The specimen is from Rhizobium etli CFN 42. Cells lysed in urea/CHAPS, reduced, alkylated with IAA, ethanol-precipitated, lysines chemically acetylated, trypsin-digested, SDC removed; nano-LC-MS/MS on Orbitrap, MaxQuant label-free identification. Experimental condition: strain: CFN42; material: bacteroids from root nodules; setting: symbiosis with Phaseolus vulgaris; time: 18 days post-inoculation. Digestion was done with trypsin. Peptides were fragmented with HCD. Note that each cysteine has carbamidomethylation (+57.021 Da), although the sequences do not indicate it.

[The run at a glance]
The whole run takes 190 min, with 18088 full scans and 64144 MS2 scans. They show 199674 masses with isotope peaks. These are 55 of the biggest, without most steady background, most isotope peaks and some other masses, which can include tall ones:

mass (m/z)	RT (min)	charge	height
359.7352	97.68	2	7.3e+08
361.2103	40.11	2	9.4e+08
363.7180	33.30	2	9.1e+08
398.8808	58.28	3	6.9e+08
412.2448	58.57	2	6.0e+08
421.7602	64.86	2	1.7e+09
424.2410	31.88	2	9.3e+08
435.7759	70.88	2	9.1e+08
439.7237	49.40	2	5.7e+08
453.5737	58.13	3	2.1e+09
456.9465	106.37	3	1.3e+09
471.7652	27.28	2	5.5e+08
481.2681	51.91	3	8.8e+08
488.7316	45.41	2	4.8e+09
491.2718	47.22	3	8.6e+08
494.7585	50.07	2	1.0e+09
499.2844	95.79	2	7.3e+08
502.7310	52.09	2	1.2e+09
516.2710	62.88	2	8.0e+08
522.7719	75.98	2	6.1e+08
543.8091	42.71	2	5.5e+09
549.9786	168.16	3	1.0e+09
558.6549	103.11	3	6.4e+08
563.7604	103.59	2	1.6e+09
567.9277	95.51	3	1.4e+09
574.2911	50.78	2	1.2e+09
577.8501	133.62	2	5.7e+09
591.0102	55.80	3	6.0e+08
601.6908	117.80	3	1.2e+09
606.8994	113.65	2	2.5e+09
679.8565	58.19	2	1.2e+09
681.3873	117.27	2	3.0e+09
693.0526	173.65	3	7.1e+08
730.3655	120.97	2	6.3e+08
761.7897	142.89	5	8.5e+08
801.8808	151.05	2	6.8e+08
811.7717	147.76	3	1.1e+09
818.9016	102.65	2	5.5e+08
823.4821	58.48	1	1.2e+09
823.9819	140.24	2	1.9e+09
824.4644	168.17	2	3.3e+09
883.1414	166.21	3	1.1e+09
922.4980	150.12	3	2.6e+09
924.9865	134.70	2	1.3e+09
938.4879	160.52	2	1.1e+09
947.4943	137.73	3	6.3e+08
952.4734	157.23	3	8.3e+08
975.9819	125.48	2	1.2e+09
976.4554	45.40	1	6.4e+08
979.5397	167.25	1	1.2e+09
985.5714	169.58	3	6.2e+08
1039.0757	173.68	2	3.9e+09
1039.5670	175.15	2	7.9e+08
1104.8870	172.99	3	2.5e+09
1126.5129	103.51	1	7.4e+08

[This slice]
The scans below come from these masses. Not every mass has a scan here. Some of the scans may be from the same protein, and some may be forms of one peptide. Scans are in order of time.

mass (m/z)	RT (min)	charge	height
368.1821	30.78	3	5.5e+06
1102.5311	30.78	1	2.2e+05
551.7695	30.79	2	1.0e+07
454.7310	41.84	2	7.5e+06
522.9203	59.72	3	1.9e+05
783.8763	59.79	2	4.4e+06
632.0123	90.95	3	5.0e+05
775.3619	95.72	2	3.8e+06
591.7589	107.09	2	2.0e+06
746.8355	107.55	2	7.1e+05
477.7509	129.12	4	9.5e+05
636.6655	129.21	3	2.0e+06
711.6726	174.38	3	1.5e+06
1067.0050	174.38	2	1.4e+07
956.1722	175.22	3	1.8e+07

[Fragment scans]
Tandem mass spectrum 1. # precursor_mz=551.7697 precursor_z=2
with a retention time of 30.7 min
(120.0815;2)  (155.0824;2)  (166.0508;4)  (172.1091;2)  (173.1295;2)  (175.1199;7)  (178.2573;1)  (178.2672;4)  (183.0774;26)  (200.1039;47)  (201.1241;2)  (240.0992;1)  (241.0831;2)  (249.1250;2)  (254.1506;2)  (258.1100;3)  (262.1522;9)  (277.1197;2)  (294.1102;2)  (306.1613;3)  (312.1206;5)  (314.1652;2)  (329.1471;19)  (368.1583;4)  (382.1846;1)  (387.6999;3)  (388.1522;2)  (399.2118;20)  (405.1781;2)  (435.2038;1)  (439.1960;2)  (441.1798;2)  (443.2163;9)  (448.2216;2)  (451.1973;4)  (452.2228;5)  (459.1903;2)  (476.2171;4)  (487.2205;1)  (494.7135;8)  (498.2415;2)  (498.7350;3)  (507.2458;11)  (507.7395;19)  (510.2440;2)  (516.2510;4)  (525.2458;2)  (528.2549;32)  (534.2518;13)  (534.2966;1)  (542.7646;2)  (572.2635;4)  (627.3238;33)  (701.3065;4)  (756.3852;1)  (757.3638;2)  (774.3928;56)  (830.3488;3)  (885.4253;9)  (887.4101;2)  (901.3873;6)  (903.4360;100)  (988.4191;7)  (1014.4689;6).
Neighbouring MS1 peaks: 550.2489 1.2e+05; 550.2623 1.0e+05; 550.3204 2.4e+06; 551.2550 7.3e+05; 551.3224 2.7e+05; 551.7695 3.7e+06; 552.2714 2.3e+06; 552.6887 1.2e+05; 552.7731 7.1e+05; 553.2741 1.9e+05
Candidate: AQEFVEHSR
Match probability: 0.99
Source protein: Hypothetical conserved protein (RHE_CH03343, Q2K4Y0)
Ion assignments:
- Imm-F, 120.0815
- a2, 172.1091
- y1, 175.1199
- b2-NH3, 183.0774
- b2, 200.1039
- QE-H2O internal, 240.0992
- EF-CO internal, 249.1250
- QE internal, 258.1100
- y2, 262.1522
- EF internal, 277.1197
- b3-NH3, 312.1206
- y5++, 314.1652
- b3, 329.1471
- y3-NH3, 382.1846
- y6++, 387.6999
- y3, 399.2118
- QEF internal, 405.1781
- y7-H2O++, 443.2163
- a4, 448.2216
- y7++, 452.2228
- b4-NH3, 459.1903
- b4, 476.2171
- y8-H2O++, 507.2458
- y8-NH3++, 507.7395
- y4-H2O, 510.2440
- y8++, 516.2510
- y4, 528.2549
- prec-H2O++, 542.7646
- y5, 627.3238
- y6-H2O, 756.3852
- y6-NH3, 757.3638
- y6, 774.3928
- y7-H2O, 885.4253
- y7, 903.4360
- y8-NH3, 1014.4689

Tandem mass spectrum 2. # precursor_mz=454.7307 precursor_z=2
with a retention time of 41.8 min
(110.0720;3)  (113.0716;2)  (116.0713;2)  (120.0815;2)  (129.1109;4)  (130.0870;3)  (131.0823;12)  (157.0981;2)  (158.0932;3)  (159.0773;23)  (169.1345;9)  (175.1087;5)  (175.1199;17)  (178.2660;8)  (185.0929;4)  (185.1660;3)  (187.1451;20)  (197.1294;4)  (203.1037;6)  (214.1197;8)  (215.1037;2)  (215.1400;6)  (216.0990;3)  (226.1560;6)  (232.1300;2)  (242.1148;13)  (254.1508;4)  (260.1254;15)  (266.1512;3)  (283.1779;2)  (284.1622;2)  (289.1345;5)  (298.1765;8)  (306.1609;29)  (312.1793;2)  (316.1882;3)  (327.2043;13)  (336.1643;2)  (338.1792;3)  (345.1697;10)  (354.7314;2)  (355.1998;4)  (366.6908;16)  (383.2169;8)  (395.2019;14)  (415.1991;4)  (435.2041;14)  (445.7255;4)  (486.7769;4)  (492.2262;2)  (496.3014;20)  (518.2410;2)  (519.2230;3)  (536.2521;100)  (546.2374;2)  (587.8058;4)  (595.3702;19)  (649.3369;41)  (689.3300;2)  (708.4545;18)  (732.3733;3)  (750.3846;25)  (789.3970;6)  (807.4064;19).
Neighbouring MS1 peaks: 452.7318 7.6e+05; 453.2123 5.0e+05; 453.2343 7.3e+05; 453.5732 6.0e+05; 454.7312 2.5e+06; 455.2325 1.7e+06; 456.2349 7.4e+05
Candidate: TGTITEMR
Match probability: 0.99
Source protein: Thioredoxin reductase (trxBch, Q2K5Z4)
Ion assignments:
- a2, 131.0823
- y1-NH3, 158.0932
- b2, 159.0773
- y1, 175.1199
- TI-CO internal, 187.1451
- TI-H2O internal, 197.1294
- TI internal, 215.1400
- a3, 232.1300
- b3-H2O, 242.1148
- b3, 260.1254
- y2-NH3, 289.1345
- TIT-H2O internal, 298.1765
- y2, 306.1609
- TIT internal, 316.1882
- b4-H2O, 355.1998
- y6-H2O++, 366.6908
- y7-H2O++, 395.2019
- y3, 435.2041
- prec-H2O++, 445.7255
- y4-H2O, 518.2410
- y4-NH3, 519.2230
- y4, 536.2521
- y5, 649.3369
- y6-H2O, 732.3733
- y6, 750.3846
- y7-H2O, 789.3970
- y7, 807.4064

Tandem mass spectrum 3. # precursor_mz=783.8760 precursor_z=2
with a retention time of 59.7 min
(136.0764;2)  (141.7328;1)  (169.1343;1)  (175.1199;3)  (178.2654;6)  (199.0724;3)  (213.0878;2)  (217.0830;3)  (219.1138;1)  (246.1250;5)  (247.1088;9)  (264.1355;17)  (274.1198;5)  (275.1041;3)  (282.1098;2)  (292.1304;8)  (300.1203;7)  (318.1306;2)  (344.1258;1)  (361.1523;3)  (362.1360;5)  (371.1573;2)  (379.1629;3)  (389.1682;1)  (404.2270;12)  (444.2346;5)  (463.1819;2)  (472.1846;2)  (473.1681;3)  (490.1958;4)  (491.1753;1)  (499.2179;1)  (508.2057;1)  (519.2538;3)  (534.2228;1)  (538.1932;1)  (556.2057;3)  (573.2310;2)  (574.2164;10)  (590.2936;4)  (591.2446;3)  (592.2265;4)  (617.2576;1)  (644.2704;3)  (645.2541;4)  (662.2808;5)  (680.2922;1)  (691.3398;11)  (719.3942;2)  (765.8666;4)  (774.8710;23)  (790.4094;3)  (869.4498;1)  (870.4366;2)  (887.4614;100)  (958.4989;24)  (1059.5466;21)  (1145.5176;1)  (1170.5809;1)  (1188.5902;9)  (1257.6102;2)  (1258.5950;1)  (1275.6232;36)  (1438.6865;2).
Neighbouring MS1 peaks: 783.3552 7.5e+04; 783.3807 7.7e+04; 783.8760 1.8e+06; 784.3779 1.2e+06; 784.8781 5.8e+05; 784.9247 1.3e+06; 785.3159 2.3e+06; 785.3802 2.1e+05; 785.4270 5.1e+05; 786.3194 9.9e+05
Candidate: QYSETAPVTADASAR
Match probability: 0.99
Source protein: Hypothetical conserved protein (RHE_CH03343, Q2K4Y0)
Ion assignments:
- Imm-Y, 136.0764
- y1, 175.1199
- SE-H2O internal, 199.0724
- SE internal, 217.0830
- a2, 264.1355
- b2-H2O, 274.1198
- b2-NH3, 275.1041
- b2, 292.1304
- SET-H2O internal, 300.1203
- SET internal, 318.1306
- b3-H2O, 361.1523
- b3-NH3, 362.1360
- b3, 379.1629
- SETA internal, 389.1682
- y4, 404.2270
- y9++, 444.2346
- b4-H2O, 490.1958
- b4-NH3, 491.1753
- b4, 508.2057
- y5, 519.2538
- y6, 590.2936
- b5-H2O, 591.2446
- b5-NH3, 592.2265
- b6-H2O, 662.2808
- b6, 680.2922
- y7, 691.3398
- prec-H2O++, 774.8710
- y8, 790.4094
- y9-H2O, 869.4498
- y9-NH3, 870.4366
- y9, 887.4614
- y10, 958.4989
- y11, 1059.5466
- b11-H2O, 1145.5176
- y12-H2O, 1170.5809
- y12, 1188.5902
- y13-H2O, 1257.6102
- y13-NH3, 1258.5950
- y13, 1275.6232
- y14, 1438.6865

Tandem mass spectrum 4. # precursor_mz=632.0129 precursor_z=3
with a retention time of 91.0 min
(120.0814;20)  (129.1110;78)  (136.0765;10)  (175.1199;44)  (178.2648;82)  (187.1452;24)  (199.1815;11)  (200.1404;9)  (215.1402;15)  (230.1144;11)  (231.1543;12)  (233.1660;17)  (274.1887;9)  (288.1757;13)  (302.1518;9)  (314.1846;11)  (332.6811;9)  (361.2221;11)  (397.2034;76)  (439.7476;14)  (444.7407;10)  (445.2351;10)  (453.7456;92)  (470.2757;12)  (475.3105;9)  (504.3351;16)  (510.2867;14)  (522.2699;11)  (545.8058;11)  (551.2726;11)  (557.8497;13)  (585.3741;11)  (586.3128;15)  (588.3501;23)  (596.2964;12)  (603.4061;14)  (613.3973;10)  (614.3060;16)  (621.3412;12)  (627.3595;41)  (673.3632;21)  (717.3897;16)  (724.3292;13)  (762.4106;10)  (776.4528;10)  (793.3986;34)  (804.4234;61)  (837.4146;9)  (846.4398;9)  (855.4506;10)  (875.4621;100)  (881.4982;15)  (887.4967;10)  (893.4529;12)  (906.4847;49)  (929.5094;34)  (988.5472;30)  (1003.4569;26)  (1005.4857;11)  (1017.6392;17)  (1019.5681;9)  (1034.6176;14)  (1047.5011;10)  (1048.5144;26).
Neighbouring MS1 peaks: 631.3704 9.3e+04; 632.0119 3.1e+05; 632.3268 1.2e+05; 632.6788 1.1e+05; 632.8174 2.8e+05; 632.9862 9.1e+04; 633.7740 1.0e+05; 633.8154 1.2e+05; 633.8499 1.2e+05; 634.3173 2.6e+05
Candidate: QRHEIELIASENIVSR
Match probability: 0.99
Source protein: Serine hydroxymethyltransferase (glyA, Q2KA25)
Ion assignments:
- y1, 175.1199
- b5++, 332.6811
- y3, 361.2221
- b6++, 397.2034
- b7-H2O++, 444.7407
- b7-NH3++, 445.2351
- b7++, 453.7456
- b8++, 510.2867
- b9++, 545.8058
- b4, 551.2726
- y5, 588.3501
- y6, 717.3897
- b6, 793.3986
- y7, 804.4234
- y8, 875.4621
- b7, 906.4847
- y9, 988.5472
- b8, 1019.5681

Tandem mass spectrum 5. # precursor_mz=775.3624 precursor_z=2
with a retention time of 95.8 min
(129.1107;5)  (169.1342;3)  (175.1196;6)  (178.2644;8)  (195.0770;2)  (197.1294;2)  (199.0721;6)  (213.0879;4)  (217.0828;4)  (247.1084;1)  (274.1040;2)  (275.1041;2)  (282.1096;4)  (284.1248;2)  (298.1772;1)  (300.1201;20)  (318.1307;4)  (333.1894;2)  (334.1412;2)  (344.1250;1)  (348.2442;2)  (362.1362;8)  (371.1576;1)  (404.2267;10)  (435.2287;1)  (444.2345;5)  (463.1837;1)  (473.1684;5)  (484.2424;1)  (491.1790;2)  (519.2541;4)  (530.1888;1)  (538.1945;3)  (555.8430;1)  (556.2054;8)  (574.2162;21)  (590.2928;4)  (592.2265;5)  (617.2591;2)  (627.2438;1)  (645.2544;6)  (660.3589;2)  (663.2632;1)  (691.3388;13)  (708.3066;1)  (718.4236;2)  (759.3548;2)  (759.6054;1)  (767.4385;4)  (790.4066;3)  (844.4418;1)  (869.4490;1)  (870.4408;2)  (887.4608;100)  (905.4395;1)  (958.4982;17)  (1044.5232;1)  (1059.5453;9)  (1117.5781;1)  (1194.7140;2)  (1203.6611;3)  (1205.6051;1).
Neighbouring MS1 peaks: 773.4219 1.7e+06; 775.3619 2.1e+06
Compared with scan 3, this peptide measures about 17.03 Da lighter. The peaks in common include scan 3's y5, y6, y7, y8, y9, y9++, y10 and y11. Moved by the same mass: scan 3's b2 to 275.1041, b3 to 362.1362, b4 to 491.1790, b6 to 663.2632.
Candidate: [-17.0265]-QYSETAPVTADASAR
Match probability: 0.99
Source protein: Hypothetical conserved protein (RHE_CH03343, Q2K4Y0)
Ion assignments:
- PV-CO internal, 169.1342
- y1, 175.1196
- PV internal, 197.1294
- SE-H2O internal, 199.0721
- SE internal, 217.0828
- a2, 247.1084
- DAS internal, 274.1040
- b2, 275.1041
- PVT internal, 298.1772
- SET-H2O internal, 300.1201
- SET internal, 318.1307
- y3, 333.1894
- a3, 334.1412
- b3-H2O, 344.1250
- b3, 362.1362
- y4, 404.2267
- y9-H2O++, 435.2287
- y9++, 444.2345
- a4, 463.1837
- b4-H2O, 473.1684
- PVTAD internal, 484.2424
- b4, 491.1790
- y5, 519.2541
- b5-H2O, 574.2162
- y6, 590.2928
- b5, 592.2265
- b6-H2O, 645.2544
- b6, 663.2632
- y7, 691.3388
- y8, 790.4066
- y9-H2O, 869.4490
- y9-NH3, 870.4408
- y9, 887.4608
- y10, 958.4982
- y11, 1059.5453

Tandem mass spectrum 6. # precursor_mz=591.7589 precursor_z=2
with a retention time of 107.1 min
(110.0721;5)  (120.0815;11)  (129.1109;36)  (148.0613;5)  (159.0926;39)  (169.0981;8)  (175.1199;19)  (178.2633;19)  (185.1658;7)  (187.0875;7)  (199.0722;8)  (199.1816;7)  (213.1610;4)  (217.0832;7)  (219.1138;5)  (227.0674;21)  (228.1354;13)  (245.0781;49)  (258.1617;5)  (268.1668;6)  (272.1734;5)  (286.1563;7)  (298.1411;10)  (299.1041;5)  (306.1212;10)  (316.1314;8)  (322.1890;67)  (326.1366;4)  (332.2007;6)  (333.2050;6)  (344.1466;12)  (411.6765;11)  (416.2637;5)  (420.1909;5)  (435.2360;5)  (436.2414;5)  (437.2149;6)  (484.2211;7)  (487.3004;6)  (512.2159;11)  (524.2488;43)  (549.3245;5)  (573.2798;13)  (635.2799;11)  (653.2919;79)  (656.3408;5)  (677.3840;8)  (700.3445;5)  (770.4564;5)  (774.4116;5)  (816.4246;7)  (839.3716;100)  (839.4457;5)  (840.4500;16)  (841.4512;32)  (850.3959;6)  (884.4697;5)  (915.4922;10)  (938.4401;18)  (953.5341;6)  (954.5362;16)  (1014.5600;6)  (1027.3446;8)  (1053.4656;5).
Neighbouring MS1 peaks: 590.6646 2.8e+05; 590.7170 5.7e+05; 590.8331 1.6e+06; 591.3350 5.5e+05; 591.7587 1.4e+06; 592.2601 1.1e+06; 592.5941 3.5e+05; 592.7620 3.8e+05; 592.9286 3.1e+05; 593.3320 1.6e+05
Candidate: EDVWESDFR
Match probability: 0.99
Source protein: DUF1402 family protein (NXC12_CH00051, A0AAN1BBP2)
Ion assignments:
- Imm-F, 120.0815
- Imm-W, 159.0926
- y1, 175.1199
- a2, 217.0832
- b2-H2O, 227.0674
- b2, 245.0781
- VW-CO internal, 258.1617
- VW internal, 286.1563
- WE internal, 316.1314
- y2, 322.1890
- b3-H2O, 326.1366
- b3, 344.1466
- y6-NH3++, 411.6765
- y6++, 420.1909
- y3, 437.2149
- b4-H2O, 512.2159
- y4, 524.2488
- y5-H2O, 635.2799
- y5, 653.2919
- y6, 839.3716
- y7, 938.4401
- y8, 1053.4656

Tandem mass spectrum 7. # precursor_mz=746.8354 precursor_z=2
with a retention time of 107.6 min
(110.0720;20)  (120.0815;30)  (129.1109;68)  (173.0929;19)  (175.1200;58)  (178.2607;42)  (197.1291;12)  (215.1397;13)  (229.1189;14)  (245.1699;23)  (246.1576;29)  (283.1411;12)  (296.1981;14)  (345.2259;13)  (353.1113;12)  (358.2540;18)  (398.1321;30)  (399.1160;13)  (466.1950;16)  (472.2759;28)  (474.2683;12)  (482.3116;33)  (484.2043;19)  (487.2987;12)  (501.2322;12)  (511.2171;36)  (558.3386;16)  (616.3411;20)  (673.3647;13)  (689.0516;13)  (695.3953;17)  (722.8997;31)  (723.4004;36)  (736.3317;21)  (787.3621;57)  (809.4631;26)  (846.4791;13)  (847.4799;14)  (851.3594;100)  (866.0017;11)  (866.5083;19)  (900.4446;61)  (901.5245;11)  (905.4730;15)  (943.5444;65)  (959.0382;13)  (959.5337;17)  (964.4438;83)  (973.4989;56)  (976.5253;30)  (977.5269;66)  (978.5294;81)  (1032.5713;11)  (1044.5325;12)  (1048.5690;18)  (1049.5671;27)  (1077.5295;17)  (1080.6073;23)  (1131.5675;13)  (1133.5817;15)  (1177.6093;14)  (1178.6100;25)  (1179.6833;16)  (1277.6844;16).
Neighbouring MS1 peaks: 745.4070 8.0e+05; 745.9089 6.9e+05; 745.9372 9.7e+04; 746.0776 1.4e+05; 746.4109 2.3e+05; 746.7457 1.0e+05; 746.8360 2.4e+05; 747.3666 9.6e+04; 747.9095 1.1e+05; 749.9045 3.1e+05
Candidate: EGDNLLDM[+15.9949]DEVAR
Match probability: 0.99
Source protein: Serine hydroxymethyltransferase (glyA, Q2KA25)
Ion assignments:
- y1, 175.1200
- y2, 246.1576
- y3, 345.2259
- b4-H2O, 398.1321
- b4-NH3, 399.1160
- y4, 474.2683
- b5-H2O, 511.2171
- y6, 736.3317
- y7-CH4SO, 787.3621
- y7, 851.3594
- y8-CH4SO, 900.4446
- y8, 964.4438
- y9, 1077.5295

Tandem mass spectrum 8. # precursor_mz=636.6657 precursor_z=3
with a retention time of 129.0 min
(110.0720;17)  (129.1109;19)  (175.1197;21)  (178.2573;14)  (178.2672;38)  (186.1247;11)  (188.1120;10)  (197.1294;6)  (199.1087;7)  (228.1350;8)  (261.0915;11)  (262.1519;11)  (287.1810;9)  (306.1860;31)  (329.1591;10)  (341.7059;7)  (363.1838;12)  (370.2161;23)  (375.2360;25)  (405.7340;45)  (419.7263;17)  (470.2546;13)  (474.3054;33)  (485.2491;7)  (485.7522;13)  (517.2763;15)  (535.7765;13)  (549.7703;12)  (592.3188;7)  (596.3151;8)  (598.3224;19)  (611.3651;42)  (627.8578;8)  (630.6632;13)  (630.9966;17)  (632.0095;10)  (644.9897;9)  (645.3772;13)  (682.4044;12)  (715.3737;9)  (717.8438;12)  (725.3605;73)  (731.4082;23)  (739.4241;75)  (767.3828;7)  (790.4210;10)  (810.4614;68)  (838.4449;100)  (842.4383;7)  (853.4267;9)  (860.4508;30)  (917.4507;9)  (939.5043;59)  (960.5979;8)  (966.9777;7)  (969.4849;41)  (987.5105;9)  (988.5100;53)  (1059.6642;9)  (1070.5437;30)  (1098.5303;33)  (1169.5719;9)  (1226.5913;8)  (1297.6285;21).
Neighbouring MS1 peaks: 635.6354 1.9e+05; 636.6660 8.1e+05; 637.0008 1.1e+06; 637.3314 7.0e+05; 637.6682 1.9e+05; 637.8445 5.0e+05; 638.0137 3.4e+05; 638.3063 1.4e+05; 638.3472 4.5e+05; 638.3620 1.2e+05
Candidate: DGRPVAELMEAGAHVISR
Match probability: 0.99
Source protein: Urease subunit gamma (ureA, Q2K512)
Ion assignments:
- Imm-H, 110.0720
- y1, 175.1197
- PV internal, 197.1294
- ME internal, 261.0915
- y2, 262.1519
- y5++, 306.1860
- b3, 329.1591
- y6++, 341.7059
- b7++, 363.1838
- y7++, 370.2161
- y3, 375.2360
- y8++, 405.7340
- b8++, 419.7263
- y9++, 470.2546
- y4, 474.3054
- b9++, 485.2491
- y10++, 535.7765
- b10++, 549.7703
- y11++, 592.3188
- b6, 596.3151
- y17+++, 598.3224
- y5, 611.3651
- prec-H2O+++, 630.6632
- prec-NH3+++, 630.9966
- y6, 682.4044
- b14++, 717.8438
- b7, 725.3605
- y7, 739.4241
- b15++, 767.3828
- y15++, 790.4210
- y8, 810.4614
- b8, 838.4449
- y9, 939.5043
- b9, 969.4849
- y10, 1070.5437
- b10, 1098.5303
- b11, 1169.5719
- b12, 1226.5913
- b13, 1297.6285

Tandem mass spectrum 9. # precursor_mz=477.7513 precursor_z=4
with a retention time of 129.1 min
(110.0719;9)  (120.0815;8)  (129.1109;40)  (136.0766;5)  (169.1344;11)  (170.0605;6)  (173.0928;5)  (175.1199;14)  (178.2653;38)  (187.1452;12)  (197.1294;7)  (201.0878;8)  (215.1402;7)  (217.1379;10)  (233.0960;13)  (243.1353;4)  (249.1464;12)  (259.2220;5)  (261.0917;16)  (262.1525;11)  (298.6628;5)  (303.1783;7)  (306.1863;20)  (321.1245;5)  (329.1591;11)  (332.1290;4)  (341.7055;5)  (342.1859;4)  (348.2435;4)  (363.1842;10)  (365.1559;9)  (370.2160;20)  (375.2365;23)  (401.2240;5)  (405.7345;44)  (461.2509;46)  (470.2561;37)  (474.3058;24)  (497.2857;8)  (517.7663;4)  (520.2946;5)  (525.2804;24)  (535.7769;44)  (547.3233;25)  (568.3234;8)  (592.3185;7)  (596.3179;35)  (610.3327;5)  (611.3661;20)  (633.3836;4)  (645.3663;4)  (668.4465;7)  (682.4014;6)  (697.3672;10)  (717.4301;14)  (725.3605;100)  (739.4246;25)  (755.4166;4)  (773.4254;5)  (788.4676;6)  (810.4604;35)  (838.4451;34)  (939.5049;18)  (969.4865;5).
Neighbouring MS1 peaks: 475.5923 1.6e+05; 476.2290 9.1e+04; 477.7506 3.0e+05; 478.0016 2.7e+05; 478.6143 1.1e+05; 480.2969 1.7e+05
Same neutral mass as scan 8, in a different charge state and at about the same time. Shared peaks include scan 8's y7, y7++, y8, y8++, y9, y9++, y10++ and y11++.
Candidate: DGRPVAELMEAGAHVISR
Match probability: 0.99
Source protein: Urease subunit gamma (ureA, Q2K512)
Ion assignments:
- Imm-H, 110.0719
- PV-CO internal, 169.1344
- AE-CO internal, 173.0928
- y1, 175.1199
- PV internal, 197.1294
- AE internal, 201.0878
- EL-CO internal, 215.1402
- ME-CO internal, 233.0960
- EL internal, 243.1353
- ME internal, 261.0917
- y2, 262.1525
- b6++, 298.6628
- y5++, 306.1863
- b3, 329.1591
- MEA internal, 332.1290
- y6++, 341.7055
- b7++, 363.1842
- y7++, 370.2160
- y3, 375.2365
- y8++, 405.7345
- y9-H2O++, 461.2509
- y9++, 470.2561
- y4, 474.3058
- a5, 497.2857
- b5, 525.2804
- y10++, 535.7769
- a6, 568.3234
- y11++, 592.3185
- b6, 596.3179
- y5, 611.3661
- y6, 682.4014
- a7, 697.3672
- b7, 725.3605
- y7, 739.4246
- y8, 810.4604
- b8, 838.4451
- y9, 939.5049
- b9, 969.4865

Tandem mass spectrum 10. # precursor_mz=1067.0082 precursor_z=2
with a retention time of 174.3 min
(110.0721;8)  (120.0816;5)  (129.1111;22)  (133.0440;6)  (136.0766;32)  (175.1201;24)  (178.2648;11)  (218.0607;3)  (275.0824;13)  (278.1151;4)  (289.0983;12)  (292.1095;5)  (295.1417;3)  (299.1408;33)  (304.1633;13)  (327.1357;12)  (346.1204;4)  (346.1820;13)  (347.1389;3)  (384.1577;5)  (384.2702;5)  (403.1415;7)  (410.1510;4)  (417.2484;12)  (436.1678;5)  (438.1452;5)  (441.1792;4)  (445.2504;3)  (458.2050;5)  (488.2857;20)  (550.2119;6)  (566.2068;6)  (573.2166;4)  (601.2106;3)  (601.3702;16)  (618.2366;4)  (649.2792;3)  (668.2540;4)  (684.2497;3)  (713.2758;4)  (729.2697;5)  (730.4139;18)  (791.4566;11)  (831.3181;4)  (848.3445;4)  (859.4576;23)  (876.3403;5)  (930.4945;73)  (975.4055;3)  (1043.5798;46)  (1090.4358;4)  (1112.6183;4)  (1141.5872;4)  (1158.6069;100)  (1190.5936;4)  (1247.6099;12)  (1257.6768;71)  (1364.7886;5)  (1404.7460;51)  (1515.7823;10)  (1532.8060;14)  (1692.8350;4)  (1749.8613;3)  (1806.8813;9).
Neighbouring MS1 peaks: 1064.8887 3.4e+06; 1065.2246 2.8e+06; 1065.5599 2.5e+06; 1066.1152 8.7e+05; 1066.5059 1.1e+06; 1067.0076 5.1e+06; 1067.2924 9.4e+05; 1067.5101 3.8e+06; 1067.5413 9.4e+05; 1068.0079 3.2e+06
Candidate: YYGGCQFVDIAEELAIER
Match probability: 0.99
Source protein: Serine hydroxymethyltransferase (glyA, Q2KA25)
Ion assignments:
- Imm-F, 120.0816
- Imm-C(cam), 133.0440
- Imm-Y, 136.0766
- y1, 175.1201
- GC internal, 218.0607
- GGC internal, 275.0824
- YGG internal, 278.1151
- CQ internal, 289.0983
- a2, 299.1408
- y2, 304.1633
- b2, 327.1357
- GCQ internal, 346.1204
- b3, 384.1577
- GGCQ internal, 403.1415
- y3, 417.2484
- CQF internal, 436.1678
- YGGC internal, 438.1452
- b4, 441.1792
- y4, 488.2857
- a5, 573.2166
- b5, 601.2106
- y5, 601.3702
- b6, 729.2697
- y6, 730.4139
- a7, 848.3445
- y7, 859.4576
- b7, 876.3403
- y8, 930.4945
- b8, 975.4055
- y9, 1043.5798
- b9, 1090.4358
- y10-NH3, 1141.5872
- y10, 1158.6069
- y11, 1257.6768
- y12, 1404.7460
- y13-NH3, 1515.7823
- y13, 1532.8060
- y14, 1692.8350
- y15, 1749.8613
- y16, 1806.8813

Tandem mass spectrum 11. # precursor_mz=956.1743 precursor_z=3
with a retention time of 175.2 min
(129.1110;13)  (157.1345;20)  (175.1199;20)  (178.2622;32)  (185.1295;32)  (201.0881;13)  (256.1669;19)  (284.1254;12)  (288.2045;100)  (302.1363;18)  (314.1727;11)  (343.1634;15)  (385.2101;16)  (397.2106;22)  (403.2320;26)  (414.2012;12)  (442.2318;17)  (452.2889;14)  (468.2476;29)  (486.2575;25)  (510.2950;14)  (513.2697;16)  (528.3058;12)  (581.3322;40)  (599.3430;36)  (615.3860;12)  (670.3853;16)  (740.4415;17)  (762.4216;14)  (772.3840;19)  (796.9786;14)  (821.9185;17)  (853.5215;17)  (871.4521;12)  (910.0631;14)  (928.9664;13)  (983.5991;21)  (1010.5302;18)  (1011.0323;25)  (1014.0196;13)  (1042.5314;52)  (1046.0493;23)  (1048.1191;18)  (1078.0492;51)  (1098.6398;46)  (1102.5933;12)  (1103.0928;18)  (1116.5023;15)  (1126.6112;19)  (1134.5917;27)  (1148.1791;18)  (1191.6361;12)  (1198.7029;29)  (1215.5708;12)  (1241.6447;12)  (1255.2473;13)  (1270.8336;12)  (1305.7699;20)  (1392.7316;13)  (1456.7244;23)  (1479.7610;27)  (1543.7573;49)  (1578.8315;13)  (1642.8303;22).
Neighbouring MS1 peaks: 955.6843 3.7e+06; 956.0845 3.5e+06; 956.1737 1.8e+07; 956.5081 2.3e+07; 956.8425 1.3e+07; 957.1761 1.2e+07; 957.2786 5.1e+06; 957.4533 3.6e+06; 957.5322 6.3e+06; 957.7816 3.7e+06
Candidate: ALAETLIAGGLDVVSGGTDNHLM[+15.9949]LVDLR
Match probability: 0.99
Source protein: Serine hydroxymethyltransferase (glyA, Q2KA25)
Ion assignments:
- a2, 157.1345
- y1, 175.1199
- b2, 185.1295
- AE internal, 201.0881
- b3, 256.1669
- AET-H2O internal, 284.1254
- y2, 288.2045
- AET internal, 302.1363
- LAE internal, 314.1727
- GGLD internal, 343.1634
- b4, 385.2101
- y3, 403.2320
- b5-H2O, 468.2476
- b5, 486.2575
- b6-H2O, 581.3322
- b6, 599.3430
- y5, 615.3860
- y6, 762.4216
- y14++, 772.3840
- y15++, 821.9185
- y16++, 871.4521
- y17++, 928.9664
- y20-CH4SO++, 1010.5302
- y20-CH4SO++ M+1, 1011.0323
- y19++, 1014.0196
- y20++, 1042.5314
- y21-CH4SO++, 1046.0493
- y21++, 1078.0492
- y22-CH4SO++, 1102.5933
- y22-CH4SO++ M+1, 1103.0928
- y9, 1126.6112
- y22++, 1134.5917
- y10, 1241.6447
- y13-CH4SO, 1392.7316
- y13, 1456.7244
- y14-CH4SO, 1479.7610
- y14, 1543.7573
- y15-CH4SO, 1578.8315
- y15, 1642.8303

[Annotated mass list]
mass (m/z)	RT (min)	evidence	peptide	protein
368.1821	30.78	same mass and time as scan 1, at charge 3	AQEFVEHSR	Hypothetical conserved protein (Q2K4Y0)
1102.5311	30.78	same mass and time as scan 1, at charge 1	AQEFVEHSR	Hypothetical conserved protein (Q2K4Y0)
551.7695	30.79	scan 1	AQEFVEHSR	Hypothetical conserved protein (Q2K4Y0)
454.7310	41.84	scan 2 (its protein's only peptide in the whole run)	TGTITEMR	trxBch (rests on one peptide)
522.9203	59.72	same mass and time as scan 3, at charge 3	QYSETAPVTADASAR	Hypothetical conserved protein (Q2K4Y0)
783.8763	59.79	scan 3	QYSETAPVTADASAR	Hypothetical conserved protein (Q2K4Y0)
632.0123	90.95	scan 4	QRHEIELIASENIVSR	glyA
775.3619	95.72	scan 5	[-17.0265]-QYSETAPVTADASAR	Hypothetical conserved protein (Q2K4Y0)
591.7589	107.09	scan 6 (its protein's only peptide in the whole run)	EDVWESDFR	DUF1402 family protein (A0AAN1BBP2) (rests on one peptide)
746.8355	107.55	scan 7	EGDNLLDM[+15.9949]DEVAR	glyA
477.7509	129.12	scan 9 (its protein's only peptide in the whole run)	DGRPVAELMEAGAHVISR	ureA (rests on one peptide)
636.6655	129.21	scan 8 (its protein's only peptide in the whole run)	DGRPVAELMEAGAHVISR	ureA (rests on one peptide)
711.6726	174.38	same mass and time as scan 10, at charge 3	YYGGCQFVDIAEELAIER	glyA
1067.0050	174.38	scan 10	YYGGCQFVDIAEELAIER	glyA
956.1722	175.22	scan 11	ALAETLIAGGLDVVSGGTDNHLM[+15.9949]LVDLR	glyA

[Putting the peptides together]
- Scans 1, 3 and 5: 2 peptides of Hypothetical conserved protein (RHE_CH03343, Q2K4Y0). These scans cover residues 279-287 and 329-343 of its 828 residues.
- Scans 4, 7, 10 and 11: 4 peptides of Serine hydroxymethyltransferase (glyA, Q2KA25). These scans cover residues 32-47, 70-87, 155-167 and 302-329 of its 432 residues.